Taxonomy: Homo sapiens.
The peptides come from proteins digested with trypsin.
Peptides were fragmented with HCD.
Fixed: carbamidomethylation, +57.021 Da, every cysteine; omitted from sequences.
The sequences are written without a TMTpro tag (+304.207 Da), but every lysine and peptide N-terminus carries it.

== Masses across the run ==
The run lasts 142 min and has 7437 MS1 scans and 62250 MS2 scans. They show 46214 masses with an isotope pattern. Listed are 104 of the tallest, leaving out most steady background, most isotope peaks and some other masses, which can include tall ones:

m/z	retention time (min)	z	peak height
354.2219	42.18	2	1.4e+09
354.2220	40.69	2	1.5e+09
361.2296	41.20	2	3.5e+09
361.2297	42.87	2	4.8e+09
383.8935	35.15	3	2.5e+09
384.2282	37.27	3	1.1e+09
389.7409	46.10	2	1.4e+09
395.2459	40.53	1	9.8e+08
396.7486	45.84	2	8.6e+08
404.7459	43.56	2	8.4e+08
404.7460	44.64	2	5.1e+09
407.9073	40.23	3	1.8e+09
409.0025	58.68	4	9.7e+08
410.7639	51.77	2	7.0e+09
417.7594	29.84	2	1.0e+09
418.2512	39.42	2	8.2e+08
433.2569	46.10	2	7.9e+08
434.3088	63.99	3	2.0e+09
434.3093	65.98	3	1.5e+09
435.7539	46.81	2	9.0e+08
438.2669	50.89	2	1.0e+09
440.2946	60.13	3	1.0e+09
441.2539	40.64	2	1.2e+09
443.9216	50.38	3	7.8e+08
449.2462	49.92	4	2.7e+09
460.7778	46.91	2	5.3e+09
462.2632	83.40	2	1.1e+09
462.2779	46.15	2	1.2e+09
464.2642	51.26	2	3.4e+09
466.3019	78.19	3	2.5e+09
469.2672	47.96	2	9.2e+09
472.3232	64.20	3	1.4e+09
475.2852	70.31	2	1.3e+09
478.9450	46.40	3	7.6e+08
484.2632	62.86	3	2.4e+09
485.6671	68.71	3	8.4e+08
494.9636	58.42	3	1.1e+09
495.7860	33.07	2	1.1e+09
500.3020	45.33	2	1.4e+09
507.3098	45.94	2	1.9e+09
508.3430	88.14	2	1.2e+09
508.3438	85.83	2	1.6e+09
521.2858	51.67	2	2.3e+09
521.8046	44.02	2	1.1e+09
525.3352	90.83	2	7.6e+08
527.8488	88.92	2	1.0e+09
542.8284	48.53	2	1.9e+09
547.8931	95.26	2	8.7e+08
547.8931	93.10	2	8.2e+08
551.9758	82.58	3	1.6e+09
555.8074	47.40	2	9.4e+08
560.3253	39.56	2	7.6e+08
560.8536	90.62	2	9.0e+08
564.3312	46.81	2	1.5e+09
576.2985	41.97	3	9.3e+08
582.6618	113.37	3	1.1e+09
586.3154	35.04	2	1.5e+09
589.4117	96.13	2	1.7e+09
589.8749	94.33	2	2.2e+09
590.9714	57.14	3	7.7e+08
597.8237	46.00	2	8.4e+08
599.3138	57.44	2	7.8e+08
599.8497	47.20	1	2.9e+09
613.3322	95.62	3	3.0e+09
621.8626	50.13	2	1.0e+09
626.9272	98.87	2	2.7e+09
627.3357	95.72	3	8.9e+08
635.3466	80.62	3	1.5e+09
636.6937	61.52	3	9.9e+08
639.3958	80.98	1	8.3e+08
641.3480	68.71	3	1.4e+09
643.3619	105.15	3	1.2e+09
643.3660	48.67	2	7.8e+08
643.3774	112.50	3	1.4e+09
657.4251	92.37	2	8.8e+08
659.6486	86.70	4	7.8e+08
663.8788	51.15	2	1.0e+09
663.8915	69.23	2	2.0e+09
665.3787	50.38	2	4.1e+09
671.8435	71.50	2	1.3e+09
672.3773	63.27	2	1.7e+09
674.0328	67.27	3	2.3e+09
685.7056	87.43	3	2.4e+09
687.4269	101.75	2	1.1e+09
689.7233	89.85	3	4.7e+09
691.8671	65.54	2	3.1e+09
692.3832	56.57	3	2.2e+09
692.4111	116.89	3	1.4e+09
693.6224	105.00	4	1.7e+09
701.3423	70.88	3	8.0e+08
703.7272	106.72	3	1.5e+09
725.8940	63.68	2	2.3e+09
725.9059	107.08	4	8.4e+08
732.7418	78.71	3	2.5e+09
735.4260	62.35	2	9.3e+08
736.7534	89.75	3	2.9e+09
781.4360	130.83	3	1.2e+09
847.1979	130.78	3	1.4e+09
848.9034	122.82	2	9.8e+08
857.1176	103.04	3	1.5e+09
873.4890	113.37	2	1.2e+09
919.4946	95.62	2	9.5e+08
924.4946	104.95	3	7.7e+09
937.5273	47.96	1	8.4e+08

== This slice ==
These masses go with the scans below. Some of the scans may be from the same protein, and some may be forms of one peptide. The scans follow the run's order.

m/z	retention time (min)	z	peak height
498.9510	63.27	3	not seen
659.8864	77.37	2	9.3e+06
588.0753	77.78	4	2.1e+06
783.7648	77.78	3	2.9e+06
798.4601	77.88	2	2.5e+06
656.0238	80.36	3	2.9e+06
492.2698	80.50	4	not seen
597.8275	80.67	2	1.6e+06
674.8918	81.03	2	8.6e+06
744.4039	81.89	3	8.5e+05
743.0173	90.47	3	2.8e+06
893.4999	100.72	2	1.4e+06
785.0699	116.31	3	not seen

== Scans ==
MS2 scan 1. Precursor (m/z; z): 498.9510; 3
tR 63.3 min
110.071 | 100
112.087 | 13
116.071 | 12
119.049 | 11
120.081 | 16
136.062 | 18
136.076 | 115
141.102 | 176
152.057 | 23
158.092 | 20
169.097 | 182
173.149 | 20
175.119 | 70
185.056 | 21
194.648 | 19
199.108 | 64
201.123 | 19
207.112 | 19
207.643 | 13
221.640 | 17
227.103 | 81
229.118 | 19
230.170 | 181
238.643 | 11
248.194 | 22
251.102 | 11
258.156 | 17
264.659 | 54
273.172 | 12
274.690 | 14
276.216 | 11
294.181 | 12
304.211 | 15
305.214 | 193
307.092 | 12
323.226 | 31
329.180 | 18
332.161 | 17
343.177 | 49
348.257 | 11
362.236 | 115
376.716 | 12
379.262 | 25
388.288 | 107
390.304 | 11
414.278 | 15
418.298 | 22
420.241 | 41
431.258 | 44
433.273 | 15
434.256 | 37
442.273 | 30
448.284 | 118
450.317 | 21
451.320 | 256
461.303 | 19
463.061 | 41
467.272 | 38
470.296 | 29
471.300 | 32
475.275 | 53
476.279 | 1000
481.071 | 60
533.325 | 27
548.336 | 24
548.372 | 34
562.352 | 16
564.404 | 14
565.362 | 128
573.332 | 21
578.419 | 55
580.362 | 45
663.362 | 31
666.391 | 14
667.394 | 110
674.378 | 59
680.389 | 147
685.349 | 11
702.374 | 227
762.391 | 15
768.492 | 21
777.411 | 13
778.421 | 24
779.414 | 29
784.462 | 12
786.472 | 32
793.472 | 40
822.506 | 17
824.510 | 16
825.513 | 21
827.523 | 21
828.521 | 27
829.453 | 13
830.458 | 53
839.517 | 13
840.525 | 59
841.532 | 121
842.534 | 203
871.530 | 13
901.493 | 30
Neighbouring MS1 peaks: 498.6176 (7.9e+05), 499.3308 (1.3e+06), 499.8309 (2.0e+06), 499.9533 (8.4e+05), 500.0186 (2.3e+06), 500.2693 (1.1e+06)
Possible identities: {"GNPEIDNK": "high"}
Identified fragments:
451.320,y1
565.362,y2
680.389,y3
793.472,y4
362.236,b1
476.279,b2
573.332,b3
702.374,b4
548.336,y2-NH3
663.362,y3-NH3
685.349,b4-NH3
448.284,a2
674.378,a4
305.214,cleaved tag

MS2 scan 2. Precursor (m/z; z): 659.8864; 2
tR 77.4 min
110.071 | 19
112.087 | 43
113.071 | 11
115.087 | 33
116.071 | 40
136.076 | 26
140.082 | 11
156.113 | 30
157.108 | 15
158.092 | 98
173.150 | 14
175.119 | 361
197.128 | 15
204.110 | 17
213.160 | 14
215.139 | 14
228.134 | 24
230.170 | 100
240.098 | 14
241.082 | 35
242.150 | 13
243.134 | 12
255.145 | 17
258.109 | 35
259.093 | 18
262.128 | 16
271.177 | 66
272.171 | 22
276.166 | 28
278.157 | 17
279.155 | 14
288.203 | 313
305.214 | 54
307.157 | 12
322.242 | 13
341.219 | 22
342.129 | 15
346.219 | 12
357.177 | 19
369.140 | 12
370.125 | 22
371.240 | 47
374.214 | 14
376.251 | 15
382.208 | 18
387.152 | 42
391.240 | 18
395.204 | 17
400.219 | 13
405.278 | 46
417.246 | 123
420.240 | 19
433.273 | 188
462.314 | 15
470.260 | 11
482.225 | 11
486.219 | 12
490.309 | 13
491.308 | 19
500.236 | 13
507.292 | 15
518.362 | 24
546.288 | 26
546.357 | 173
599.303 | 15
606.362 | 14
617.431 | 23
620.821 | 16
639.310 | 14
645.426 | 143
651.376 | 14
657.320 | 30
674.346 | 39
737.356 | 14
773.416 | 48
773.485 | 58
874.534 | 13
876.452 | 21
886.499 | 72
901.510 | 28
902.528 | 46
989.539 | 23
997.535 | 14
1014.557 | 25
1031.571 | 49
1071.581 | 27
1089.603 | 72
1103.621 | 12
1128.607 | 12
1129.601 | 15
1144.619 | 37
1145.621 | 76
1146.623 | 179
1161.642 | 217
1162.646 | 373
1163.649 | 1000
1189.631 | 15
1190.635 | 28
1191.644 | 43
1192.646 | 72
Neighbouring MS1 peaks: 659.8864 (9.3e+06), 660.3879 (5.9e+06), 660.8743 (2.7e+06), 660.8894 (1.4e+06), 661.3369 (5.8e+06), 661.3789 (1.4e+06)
Possible identities: {"QLVQEELR": "high"}
Identified fragments:
175.119,y1
288.203,y2
417.246,y3
546.288,y4
674.346,y5
773.416,y6
886.499,y7
433.273,b1
546.357,b2
645.426,b3
773.485,b4
902.528,b5
1031.571,b6
157.108,y1-H2O
158.092,y1-NH3
271.177,y2-NH3
400.219,y3-NH3
657.320,y5-NH3
405.278,a1
518.362,a2
617.431,a3
874.534,a5
651.376,precursor-NH3++
341.219,int. LVQ
357.177,int. VQE
369.140,int. QEE-H2O
387.152,int. QEE
470.260,int. LVQE
486.219,int. VQEE
500.236,int. QEEL
112.087,imm. R-NH3
305.214,cleaved tag

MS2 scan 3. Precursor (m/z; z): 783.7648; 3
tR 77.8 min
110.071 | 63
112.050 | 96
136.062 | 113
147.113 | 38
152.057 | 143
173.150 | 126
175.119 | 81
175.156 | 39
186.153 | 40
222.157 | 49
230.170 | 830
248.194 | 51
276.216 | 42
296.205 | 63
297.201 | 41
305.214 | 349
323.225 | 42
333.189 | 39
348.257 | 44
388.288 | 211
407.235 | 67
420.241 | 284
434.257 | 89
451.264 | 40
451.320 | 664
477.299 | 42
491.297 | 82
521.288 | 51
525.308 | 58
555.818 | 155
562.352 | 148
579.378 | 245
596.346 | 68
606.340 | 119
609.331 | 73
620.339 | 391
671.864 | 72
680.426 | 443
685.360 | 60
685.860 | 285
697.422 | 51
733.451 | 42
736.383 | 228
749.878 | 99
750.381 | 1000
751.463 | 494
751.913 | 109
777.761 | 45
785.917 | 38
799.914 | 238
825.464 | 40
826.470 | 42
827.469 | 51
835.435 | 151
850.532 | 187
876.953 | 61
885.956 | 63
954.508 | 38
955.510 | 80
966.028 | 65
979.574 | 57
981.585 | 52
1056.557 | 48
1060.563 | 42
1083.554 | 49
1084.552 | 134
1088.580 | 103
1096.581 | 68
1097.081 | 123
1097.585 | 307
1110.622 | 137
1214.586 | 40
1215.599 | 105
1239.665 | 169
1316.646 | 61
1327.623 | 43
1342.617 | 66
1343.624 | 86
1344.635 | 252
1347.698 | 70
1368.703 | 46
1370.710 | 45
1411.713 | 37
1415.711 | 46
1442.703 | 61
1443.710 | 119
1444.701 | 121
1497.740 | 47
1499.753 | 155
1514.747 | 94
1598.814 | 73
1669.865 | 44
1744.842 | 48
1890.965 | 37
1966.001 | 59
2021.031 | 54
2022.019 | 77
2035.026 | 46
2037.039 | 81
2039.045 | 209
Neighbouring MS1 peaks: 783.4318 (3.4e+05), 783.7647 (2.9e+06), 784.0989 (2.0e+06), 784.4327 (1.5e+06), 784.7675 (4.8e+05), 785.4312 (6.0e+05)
Possible identities: {"DKEEEMEVATQK": "high"}
Identified fragments:
451.320,y1
579.378,y2
680.426,y3
751.463,y4
850.532,y5
979.574,y6
1368.703,y9
1497.740,y10
420.241,b1
981.585,b3
491.297,b3++
1110.622,b4
555.818,b4++
1239.665,b5
620.339,b5++
1370.710,b6
685.860,b6++
1499.753,b7
750.381,b7++
1598.814,b8
799.914,b8++
1669.865,b9
835.435,b9++
885.956,b10++
562.352,y2-NH3
733.451,y4-H2O
876.953,b10-H2O++
777.761,precursor-H2O+++
305.214,cleaved tag

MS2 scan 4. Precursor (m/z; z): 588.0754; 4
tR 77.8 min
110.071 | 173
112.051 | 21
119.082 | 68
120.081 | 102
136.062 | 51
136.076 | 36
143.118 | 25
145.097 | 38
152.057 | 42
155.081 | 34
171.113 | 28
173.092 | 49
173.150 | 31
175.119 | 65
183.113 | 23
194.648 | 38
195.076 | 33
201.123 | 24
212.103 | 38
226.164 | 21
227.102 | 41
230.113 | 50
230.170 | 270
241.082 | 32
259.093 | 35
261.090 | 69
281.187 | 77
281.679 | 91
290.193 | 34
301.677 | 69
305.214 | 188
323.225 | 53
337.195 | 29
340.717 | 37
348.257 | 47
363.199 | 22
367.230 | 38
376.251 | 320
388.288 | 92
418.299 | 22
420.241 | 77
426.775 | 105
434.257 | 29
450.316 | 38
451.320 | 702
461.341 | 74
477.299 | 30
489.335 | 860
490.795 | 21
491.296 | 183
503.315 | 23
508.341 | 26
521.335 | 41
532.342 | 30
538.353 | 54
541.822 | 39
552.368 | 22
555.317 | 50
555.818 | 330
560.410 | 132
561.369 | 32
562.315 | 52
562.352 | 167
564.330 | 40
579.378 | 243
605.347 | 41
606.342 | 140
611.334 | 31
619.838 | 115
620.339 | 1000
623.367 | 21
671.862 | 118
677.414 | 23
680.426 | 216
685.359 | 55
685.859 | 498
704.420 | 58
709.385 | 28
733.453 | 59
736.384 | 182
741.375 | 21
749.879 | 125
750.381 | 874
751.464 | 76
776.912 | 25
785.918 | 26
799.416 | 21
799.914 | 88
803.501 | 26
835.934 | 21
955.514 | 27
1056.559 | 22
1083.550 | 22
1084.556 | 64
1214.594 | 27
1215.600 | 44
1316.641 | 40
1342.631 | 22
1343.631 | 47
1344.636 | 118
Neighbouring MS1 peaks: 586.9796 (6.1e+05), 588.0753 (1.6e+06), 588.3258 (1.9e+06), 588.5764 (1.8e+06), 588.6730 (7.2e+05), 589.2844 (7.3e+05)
The same neutral mass as scan 3, at another charge and at about the same time. Shared peaks include that scan's b5++, b6++, b7++, b8++, y1, y2, y3 and y4.
Possible identities: {"DKEEEMEVATQK": "high"}
Identified fragments:
451.320,y1
226.164,y1++
579.378,y2
290.193,y2++
680.426,y3
340.717,y3++
751.464,y4
420.241,b1
426.775,b2++
491.296,b3++
555.818,b4++
620.339,b5++
685.859,b6++
750.381,b7++
799.914,b8++
561.369,y2-H2O
562.352,y2-NH3
281.679,y2-NH3++
733.453,y4-H2O
367.230,y4-H2O++
611.334,b5-H2O++
741.375,b7-H2O++
143.118,int. VA-CO
145.097,int. AT-CO
155.081,int. AT-H2O
171.113,int. VA
173.092,int. AT
212.103,int. TQ-H2O
230.113,int. TQ
241.082,int. EE-H2O
259.093,int. EE
261.090,int. EM
305.214,cleaved tag

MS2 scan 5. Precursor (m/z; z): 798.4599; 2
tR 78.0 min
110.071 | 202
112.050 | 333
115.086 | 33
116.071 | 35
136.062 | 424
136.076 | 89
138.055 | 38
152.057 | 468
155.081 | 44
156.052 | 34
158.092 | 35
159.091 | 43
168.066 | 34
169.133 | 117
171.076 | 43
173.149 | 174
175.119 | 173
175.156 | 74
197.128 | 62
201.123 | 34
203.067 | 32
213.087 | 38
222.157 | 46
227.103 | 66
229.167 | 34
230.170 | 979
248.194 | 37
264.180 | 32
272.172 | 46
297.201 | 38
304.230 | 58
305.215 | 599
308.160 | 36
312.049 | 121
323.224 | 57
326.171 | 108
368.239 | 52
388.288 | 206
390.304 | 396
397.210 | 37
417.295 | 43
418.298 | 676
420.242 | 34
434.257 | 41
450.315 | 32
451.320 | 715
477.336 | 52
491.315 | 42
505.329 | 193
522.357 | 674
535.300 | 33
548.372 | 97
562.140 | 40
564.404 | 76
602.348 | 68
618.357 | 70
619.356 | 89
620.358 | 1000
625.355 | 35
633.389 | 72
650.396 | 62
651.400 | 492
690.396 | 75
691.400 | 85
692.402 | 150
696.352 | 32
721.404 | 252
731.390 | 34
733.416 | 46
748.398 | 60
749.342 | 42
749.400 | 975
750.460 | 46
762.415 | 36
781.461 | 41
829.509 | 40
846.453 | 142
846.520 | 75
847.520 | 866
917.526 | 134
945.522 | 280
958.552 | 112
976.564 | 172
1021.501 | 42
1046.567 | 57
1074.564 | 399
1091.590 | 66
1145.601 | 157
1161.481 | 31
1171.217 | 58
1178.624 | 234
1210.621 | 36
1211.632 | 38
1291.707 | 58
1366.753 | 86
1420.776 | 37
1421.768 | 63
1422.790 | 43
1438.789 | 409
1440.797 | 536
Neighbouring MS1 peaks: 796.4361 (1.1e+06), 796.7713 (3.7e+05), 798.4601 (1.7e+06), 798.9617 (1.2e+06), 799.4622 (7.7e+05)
Possible identities: {"LSDEPVEAK": "high"}
Identified fragments:
451.320,y1
522.357,y2
651.400,y3
847.520,y5
976.564,y6
1091.590,y7
1178.624,y8
418.298,b1
505.329,b2
620.358,b3
749.400,b4
846.453,b5
945.522,b6
1074.564,b7
1145.601,b8
633.389,y3-H2O
829.509,y5-H2O
958.552,y6-H2O
602.348,b3-H2O
731.390,b4-H2O
390.304,a1
477.336,a2
721.404,a4
917.526,a6
1046.567,a7
169.133,int. PV-CO
197.128,int. PV
203.067,int. SD
227.103,int. EP
308.160,int. EPV-H2O
326.171,int. EPV
397.210,int. PVEA
305.215,cleaved tag

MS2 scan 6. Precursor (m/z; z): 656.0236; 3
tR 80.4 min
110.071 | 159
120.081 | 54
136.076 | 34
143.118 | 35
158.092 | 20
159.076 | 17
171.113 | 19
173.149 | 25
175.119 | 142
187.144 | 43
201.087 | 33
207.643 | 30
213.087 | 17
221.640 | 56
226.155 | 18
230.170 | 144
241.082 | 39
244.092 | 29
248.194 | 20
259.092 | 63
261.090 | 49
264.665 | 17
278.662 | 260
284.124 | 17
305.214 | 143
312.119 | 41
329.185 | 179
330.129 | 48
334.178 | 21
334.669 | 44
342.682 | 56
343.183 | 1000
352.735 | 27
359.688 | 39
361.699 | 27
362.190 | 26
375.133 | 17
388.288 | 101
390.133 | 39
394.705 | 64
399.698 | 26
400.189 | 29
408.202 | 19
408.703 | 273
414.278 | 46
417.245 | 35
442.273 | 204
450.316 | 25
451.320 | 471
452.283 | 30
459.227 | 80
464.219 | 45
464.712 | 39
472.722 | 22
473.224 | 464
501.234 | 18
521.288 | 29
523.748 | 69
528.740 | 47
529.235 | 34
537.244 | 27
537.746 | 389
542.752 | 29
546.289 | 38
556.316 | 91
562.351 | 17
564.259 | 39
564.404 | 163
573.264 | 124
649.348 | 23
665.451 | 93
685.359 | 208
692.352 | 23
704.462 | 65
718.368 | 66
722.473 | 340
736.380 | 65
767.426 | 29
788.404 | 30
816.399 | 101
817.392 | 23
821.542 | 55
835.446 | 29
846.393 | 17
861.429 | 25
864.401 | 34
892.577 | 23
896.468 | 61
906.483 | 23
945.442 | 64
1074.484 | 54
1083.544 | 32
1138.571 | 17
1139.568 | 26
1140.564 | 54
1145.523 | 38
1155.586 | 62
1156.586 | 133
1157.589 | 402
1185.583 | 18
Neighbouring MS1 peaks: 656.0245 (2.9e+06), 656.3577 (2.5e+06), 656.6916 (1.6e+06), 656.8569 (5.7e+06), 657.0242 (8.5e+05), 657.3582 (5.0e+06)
Possible identities: {"HNEMEEAVGTIK": "high"}
Identified fragments:
451.320,y1
564.404,y2
665.451,y3
722.473,y4
821.542,y5
892.577,y6
442.273,b1
221.640,b1++
556.316,b2
278.662,b2++
685.359,b3
343.183,b3++
816.399,b4
408.703,b4++
945.442,b5
473.224,b5++
1074.484,b6
537.746,b6++
1145.523,b7
573.264,b7++
704.462,y4-H2O
352.735,y4-H2O++
334.178,b3-H2O++
334.669,b3-NH3++
399.698,b4-H2O++
400.189,b4-NH3++
464.219,b5-H2O++
464.712,b5-NH3++
528.740,b6-H2O++
529.235,b6-NH3++
564.259,b7-H2O++
414.278,a1
788.404,a4
143.118,int. AV-CO
159.076,int. GT
171.113,int. AV
201.087,int. EA
241.082,int. EE-H2O
244.092,int. NE
259.092,int. EE
261.090,int. EM
312.119,int. EEA-H2O
330.129,int. EEA
375.133,int. NEM
390.133,int. EME
110.071,imm. H
305.214,cleaved tag
Probably co-isolated: FVSEEIER [z=2] - y1 175.119, y3 417.245, y4 546.289, b4 767.426, y7 861.429, b5 896.468

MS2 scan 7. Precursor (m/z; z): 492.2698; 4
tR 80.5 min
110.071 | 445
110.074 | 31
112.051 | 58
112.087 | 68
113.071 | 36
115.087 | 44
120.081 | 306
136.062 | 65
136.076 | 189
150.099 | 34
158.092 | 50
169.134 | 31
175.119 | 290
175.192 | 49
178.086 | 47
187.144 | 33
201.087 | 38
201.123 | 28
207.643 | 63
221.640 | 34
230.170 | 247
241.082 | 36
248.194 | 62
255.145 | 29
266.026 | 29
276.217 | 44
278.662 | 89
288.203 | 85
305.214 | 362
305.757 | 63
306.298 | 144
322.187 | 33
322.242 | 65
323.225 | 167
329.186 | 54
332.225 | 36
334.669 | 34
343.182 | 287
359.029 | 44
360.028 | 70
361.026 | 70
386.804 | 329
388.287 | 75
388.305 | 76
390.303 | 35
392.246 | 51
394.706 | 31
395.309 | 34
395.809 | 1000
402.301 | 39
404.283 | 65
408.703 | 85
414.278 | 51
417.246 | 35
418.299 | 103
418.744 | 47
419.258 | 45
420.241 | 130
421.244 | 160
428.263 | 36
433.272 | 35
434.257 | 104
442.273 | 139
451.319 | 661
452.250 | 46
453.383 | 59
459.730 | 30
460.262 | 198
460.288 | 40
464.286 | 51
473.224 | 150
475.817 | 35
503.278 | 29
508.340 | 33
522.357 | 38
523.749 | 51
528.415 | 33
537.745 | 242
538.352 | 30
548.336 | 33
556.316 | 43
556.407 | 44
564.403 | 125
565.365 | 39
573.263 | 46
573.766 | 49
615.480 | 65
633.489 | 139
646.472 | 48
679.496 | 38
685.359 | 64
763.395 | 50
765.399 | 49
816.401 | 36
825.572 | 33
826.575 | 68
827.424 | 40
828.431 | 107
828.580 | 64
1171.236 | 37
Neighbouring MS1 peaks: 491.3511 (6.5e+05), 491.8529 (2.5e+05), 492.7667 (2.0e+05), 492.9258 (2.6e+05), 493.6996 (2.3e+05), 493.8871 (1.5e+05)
Same neutral mass as scan 6, at another charge and at about the same time. Recurring here: scan 6's b3++, b4, b4++, b5++, b6++, b7++, y1 and y2.
Possible identities: {"HNEMEEAVGTIK": "high"}
Identified fragments:
451.319,y1
564.403,y2
442.273,b1
221.640,b1++
556.316,b2
278.662,b2++
685.359,b3
343.182,b3++
816.401,b4
408.703,b4++
473.224,b5++
537.745,b6++
573.263,b7++
334.669,b3-NH3++
414.278,a1
110.071,imm. H
305.214,cleaved tag
573.766,b7++ iso1

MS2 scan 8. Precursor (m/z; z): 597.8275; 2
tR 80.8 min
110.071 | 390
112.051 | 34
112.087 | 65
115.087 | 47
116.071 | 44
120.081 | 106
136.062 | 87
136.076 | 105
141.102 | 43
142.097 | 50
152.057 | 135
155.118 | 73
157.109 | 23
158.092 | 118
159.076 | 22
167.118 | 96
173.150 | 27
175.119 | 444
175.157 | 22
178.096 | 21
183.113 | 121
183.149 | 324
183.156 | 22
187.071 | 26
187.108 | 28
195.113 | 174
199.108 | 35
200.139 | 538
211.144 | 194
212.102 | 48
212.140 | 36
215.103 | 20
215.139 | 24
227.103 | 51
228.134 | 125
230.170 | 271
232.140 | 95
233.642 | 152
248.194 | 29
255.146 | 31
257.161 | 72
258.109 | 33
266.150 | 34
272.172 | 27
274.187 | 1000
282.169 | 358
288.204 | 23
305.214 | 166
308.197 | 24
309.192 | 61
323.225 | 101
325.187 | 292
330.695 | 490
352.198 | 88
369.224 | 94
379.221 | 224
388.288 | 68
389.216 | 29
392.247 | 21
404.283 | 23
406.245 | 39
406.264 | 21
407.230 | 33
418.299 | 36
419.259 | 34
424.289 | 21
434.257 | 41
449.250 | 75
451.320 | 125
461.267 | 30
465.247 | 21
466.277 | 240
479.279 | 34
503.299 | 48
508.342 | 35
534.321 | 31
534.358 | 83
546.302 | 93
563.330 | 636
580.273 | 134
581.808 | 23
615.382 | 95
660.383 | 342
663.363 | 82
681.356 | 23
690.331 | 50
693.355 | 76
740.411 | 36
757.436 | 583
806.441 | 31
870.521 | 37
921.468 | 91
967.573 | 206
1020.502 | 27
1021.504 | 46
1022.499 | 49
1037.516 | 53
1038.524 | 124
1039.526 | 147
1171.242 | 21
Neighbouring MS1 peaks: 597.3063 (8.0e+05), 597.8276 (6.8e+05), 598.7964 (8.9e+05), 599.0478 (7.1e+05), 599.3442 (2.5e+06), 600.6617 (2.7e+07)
Possible identities: {"CDLIDVR": "high"}
Identified fragments:
175.119,y1
274.187,y2
389.216,y3
615.382,y5
308.197,y5++
465.247,b1
580.273,b2
693.355,b3
806.441,b4
921.468,b5
157.109,y1-H2O
158.092,y1-NH3
257.161,y2-NH3
112.087,imm. R-NH3
305.214,cleaved tag

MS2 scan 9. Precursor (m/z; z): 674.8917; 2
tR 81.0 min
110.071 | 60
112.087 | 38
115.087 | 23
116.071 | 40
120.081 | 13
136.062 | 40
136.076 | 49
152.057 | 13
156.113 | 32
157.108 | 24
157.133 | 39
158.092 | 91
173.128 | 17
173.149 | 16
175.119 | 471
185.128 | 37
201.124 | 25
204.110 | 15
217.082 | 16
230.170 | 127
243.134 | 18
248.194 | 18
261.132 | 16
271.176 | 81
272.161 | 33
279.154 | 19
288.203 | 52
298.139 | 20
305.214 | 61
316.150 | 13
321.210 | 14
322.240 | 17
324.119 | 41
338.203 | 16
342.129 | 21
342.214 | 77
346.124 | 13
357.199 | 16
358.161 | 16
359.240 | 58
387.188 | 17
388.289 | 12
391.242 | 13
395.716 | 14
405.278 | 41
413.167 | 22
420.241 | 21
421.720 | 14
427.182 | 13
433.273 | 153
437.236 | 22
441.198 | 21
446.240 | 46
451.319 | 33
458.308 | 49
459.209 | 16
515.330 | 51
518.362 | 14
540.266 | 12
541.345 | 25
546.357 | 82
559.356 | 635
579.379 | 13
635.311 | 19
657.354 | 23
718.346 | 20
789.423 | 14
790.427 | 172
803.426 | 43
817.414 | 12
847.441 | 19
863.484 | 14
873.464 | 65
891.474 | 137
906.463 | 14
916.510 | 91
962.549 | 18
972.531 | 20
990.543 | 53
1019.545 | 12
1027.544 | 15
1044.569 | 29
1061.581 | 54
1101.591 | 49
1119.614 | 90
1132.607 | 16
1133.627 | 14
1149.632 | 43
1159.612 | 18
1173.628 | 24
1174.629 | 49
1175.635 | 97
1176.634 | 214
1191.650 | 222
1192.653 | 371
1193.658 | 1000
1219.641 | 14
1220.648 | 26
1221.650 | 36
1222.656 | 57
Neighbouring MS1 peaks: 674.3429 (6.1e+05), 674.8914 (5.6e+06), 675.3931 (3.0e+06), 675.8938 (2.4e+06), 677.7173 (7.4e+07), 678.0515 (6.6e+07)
Possible identities: {"QLEDTVALR": "high"}
Identified fragments:
175.119,y1
288.203,y2
359.240,y3
458.308,y4
559.356,y5
803.426,y7
916.510,y8
433.273,b1
546.357,b2
790.427,b4
891.474,b5
990.543,b6
1061.581,b7
157.108,y1-H2O
158.092,y1-NH3
271.176,y2-NH3
342.214,y3-NH3
541.345,y5-H2O
657.354,y6-NH3
873.464,b5-H2O
972.531,b6-H2O
405.278,a1
518.362,a2
863.484,a5
962.549,a6
272.161,int. TVA
298.139,int. DTV-H2O
316.150,int. DTV
346.124,int. EDT
358.161,int. LED
387.188,int. DTVA
459.209,int. LEDT
112.087,imm. R-NH3
305.214,cleaved tag

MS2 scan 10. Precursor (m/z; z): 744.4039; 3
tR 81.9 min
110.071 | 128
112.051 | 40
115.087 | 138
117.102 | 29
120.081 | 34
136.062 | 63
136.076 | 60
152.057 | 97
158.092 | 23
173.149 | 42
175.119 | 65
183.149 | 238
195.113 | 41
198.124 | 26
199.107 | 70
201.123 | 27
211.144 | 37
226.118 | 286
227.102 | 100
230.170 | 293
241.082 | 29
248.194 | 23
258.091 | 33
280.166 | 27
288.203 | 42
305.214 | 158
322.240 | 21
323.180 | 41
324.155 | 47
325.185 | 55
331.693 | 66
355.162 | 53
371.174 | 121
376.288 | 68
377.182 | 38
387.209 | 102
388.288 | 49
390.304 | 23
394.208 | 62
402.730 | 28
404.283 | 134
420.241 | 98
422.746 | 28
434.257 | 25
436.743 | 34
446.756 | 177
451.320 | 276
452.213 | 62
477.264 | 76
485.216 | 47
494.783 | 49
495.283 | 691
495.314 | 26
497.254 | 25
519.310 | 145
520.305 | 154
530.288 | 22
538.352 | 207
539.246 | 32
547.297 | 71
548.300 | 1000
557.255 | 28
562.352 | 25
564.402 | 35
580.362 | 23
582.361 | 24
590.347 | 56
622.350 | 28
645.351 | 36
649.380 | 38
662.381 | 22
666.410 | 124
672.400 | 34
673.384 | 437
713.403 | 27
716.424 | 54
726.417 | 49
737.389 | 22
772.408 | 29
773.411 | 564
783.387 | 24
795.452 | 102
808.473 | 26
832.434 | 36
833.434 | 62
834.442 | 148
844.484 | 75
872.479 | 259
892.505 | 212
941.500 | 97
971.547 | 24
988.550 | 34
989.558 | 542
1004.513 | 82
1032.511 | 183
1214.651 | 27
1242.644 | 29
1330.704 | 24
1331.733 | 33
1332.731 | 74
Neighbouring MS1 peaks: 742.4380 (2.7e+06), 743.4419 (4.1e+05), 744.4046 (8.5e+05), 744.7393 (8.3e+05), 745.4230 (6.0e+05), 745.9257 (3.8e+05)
Possible identities: {"DGAPQVCPIPPEQSK": "high"}
Identified fragments:
451.320,y1
538.352,y2
666.410,y3
795.452,y4
892.505,y5
446.756,y5++
989.558,y6
495.283,y6++
420.241,b1
477.264,b2
548.300,b3
645.351,b4
773.411,b5
872.479,b6
1032.511,b7
1242.644,b9
649.380,y3-NH3
971.547,y6-H2O
530.288,b3-H2O
520.305,a3
844.484,a6
1004.513,a7
1214.651,a9
183.149,int. PI-CO
195.113,int. PP
198.124,int. PQ-CO
199.107,int. PE-CO
211.144,int. PI
226.118,int. PQ
227.102,int. PE
258.091,int. CP
324.155,int. PPE
325.185,int. PQV
355.162,int. PEQ
371.174,int. CPI
452.213,int. PPEQ
485.216,int. PQVC
539.246,int. PPEQS
305.214,cleaved tag

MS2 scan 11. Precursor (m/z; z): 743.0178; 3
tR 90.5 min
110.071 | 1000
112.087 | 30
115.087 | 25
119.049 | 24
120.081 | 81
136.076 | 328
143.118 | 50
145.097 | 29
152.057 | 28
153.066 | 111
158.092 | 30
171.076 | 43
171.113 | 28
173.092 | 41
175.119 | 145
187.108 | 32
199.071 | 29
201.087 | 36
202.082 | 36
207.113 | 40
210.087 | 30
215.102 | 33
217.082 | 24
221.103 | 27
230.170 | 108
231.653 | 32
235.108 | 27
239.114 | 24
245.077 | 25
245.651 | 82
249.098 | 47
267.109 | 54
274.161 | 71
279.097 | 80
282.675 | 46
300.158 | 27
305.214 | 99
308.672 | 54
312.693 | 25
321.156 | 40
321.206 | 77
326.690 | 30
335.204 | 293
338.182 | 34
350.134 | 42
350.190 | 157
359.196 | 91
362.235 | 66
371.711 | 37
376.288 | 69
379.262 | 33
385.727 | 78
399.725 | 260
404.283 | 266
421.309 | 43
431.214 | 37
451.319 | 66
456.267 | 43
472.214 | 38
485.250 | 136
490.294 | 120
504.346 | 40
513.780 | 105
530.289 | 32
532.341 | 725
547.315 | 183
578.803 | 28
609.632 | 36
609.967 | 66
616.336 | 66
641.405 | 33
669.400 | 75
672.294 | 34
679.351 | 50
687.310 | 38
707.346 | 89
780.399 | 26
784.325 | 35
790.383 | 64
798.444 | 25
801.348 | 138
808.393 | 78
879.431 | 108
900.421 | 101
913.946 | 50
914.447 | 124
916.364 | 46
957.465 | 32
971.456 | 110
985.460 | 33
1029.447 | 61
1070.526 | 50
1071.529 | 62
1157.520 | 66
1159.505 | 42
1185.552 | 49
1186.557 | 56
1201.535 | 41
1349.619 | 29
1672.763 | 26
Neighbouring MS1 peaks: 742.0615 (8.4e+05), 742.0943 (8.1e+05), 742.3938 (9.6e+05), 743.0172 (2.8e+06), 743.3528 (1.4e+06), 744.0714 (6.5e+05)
Possible identities: {"GQGCTAYDVAVNSDFYR": "high"}
Identified fragments:
175.119,y1
338.182,y2
485.250,y3
687.310,y5
801.348,y6
900.421,y7
971.456,y8
1070.526,y9
1185.552,y10
362.235,b1
490.294,b2
547.315,b3
707.346,b4
808.393,b5
879.431,b6
1157.520,b8
158.092,y1-NH3
321.156,y2-NH3
784.325,y6-NH3
530.289,b3-NH3
790.383,b5-H2O
679.351,a4
780.399,a5
350.134,int. AYD
112.087,imm. R-NH3
120.081,imm. F
136.076,imm. Y
305.214,cleaved tag
1071.529,y9 iso1
1186.557,y10 iso1

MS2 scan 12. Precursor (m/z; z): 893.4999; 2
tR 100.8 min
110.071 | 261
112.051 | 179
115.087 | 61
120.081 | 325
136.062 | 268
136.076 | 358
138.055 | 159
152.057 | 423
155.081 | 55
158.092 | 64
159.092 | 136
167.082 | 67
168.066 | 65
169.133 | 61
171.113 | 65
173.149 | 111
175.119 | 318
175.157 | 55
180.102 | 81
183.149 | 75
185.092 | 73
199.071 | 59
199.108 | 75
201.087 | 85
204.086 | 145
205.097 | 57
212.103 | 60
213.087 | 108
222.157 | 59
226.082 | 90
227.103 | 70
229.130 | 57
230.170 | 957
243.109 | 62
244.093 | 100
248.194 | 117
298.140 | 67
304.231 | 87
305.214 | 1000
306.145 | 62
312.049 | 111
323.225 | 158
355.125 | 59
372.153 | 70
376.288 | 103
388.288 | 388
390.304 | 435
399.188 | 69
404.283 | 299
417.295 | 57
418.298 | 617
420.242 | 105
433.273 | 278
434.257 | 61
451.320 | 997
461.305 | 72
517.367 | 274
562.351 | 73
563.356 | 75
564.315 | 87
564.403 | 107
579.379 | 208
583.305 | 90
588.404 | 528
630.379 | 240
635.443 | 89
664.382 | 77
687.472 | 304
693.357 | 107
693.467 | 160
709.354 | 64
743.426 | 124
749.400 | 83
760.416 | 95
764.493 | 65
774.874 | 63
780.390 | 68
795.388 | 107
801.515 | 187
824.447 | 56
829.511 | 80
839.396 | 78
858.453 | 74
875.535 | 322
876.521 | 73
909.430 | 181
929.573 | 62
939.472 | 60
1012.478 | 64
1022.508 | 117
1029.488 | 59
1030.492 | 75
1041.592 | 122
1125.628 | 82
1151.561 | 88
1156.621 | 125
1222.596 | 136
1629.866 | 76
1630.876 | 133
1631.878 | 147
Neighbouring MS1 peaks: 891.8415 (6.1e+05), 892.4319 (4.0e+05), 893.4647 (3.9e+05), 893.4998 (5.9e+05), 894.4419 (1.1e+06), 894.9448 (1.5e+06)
Possible identities: {"QMESELEALK": "fairly high"}
Identified fragments:
451.320,y1
564.403,y2
635.443,y3
433.273,b1
564.315,b2
693.357,b3
780.390,b4
909.430,b5
1022.508,b6
1151.561,b7
1222.596,b8
305.214,cleaved tag

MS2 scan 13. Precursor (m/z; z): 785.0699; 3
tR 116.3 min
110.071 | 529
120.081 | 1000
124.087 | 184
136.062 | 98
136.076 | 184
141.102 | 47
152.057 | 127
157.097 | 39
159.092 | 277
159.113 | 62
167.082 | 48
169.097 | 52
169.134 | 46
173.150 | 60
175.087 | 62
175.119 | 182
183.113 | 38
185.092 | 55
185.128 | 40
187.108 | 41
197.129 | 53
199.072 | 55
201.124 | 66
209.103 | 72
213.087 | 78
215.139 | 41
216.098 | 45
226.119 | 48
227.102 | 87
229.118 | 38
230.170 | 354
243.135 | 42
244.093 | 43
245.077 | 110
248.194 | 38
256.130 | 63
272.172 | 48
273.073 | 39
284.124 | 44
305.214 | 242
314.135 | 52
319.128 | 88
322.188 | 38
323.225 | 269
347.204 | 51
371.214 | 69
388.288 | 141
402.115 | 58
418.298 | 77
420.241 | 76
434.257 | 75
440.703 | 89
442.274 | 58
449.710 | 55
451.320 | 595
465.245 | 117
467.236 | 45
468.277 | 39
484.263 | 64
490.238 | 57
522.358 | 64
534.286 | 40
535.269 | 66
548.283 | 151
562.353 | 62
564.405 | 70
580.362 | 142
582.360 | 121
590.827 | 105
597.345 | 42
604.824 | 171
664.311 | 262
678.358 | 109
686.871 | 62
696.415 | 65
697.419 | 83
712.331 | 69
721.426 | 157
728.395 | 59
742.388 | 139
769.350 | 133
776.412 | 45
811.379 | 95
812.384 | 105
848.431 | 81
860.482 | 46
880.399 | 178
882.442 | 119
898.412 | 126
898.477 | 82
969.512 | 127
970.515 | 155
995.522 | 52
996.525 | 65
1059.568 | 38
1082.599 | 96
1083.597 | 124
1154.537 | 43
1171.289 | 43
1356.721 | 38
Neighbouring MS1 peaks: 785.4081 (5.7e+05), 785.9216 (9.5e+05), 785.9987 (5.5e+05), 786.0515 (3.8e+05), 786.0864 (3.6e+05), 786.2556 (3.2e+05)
Possible identities: {"DDEFSVSSVLASDVIHATR via the M+1 peak": "high"}
Identified fragments:
175.119,y1
347.204,y3
484.263,y4
597.345,y5
696.415,y6
898.477,y8
969.512,y9
1082.599,y10
420.241,b1
535.269,b2
664.311,b3
811.379,b4
898.412,b5
467.236,y4-NH3
880.399,b5-H2O
322.188,int. IHA
465.245,int. DVIH
110.071,imm. H
120.081,imm. F
305.214,cleaved tag
697.419,y6 iso1
812.384,b4 iso1
970.515,y9 iso1
1083.597,y10 iso1

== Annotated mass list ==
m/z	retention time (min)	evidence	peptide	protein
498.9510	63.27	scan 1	GNPEIDNK	RNASEH2B
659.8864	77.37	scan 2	QLVQEELR	CDC42BPB
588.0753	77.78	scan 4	DKEEEMEVATQK	CDC42BPB
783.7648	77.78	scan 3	DKEEEMEVATQK	CDC42BPB
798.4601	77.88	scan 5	LSDEPVEAK	RNASEH2B
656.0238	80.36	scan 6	HNEMEEAVGTIK	CDC42BPB
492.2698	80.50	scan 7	HNEMEEAVGTIK	CDC42BPB
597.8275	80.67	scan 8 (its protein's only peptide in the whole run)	CDLIDVR	RAB22A (rests on one peptide)
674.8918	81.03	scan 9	QLEDTVALR	CDC42BPB
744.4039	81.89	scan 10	DGAPQVCPIPPEQSK	CDC42BPB
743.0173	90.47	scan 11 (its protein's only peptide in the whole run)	GQGCTAYDVAVNSDFYR	PIH1D1 (rests on one peptide)
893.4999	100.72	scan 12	QMESELEALK	CDC42BPB
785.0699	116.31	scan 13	DDEFSVSSVLASDVIHATR via the M+1 peak	CDC42BPB

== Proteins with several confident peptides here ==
- Scans 1 and 5: 2 peptides of Ribonuclease H2 subunit B (RNASEH2B, Q5TBB1). These scans cover residues 146-153 and 251-259 of its 312 residues.
- Scans 2, 3, 4, 6, 7, 9, 10, 12 and 13: 7 peptides of Serine/threonine-protein kinase MRCK beta (CDC42BPB, Q9Y5S2). These scans cover residues 510-518, 600-611, 656-665, 748-759, 891-898, 1069-1083 and 1151-1169 of its 1711 residues.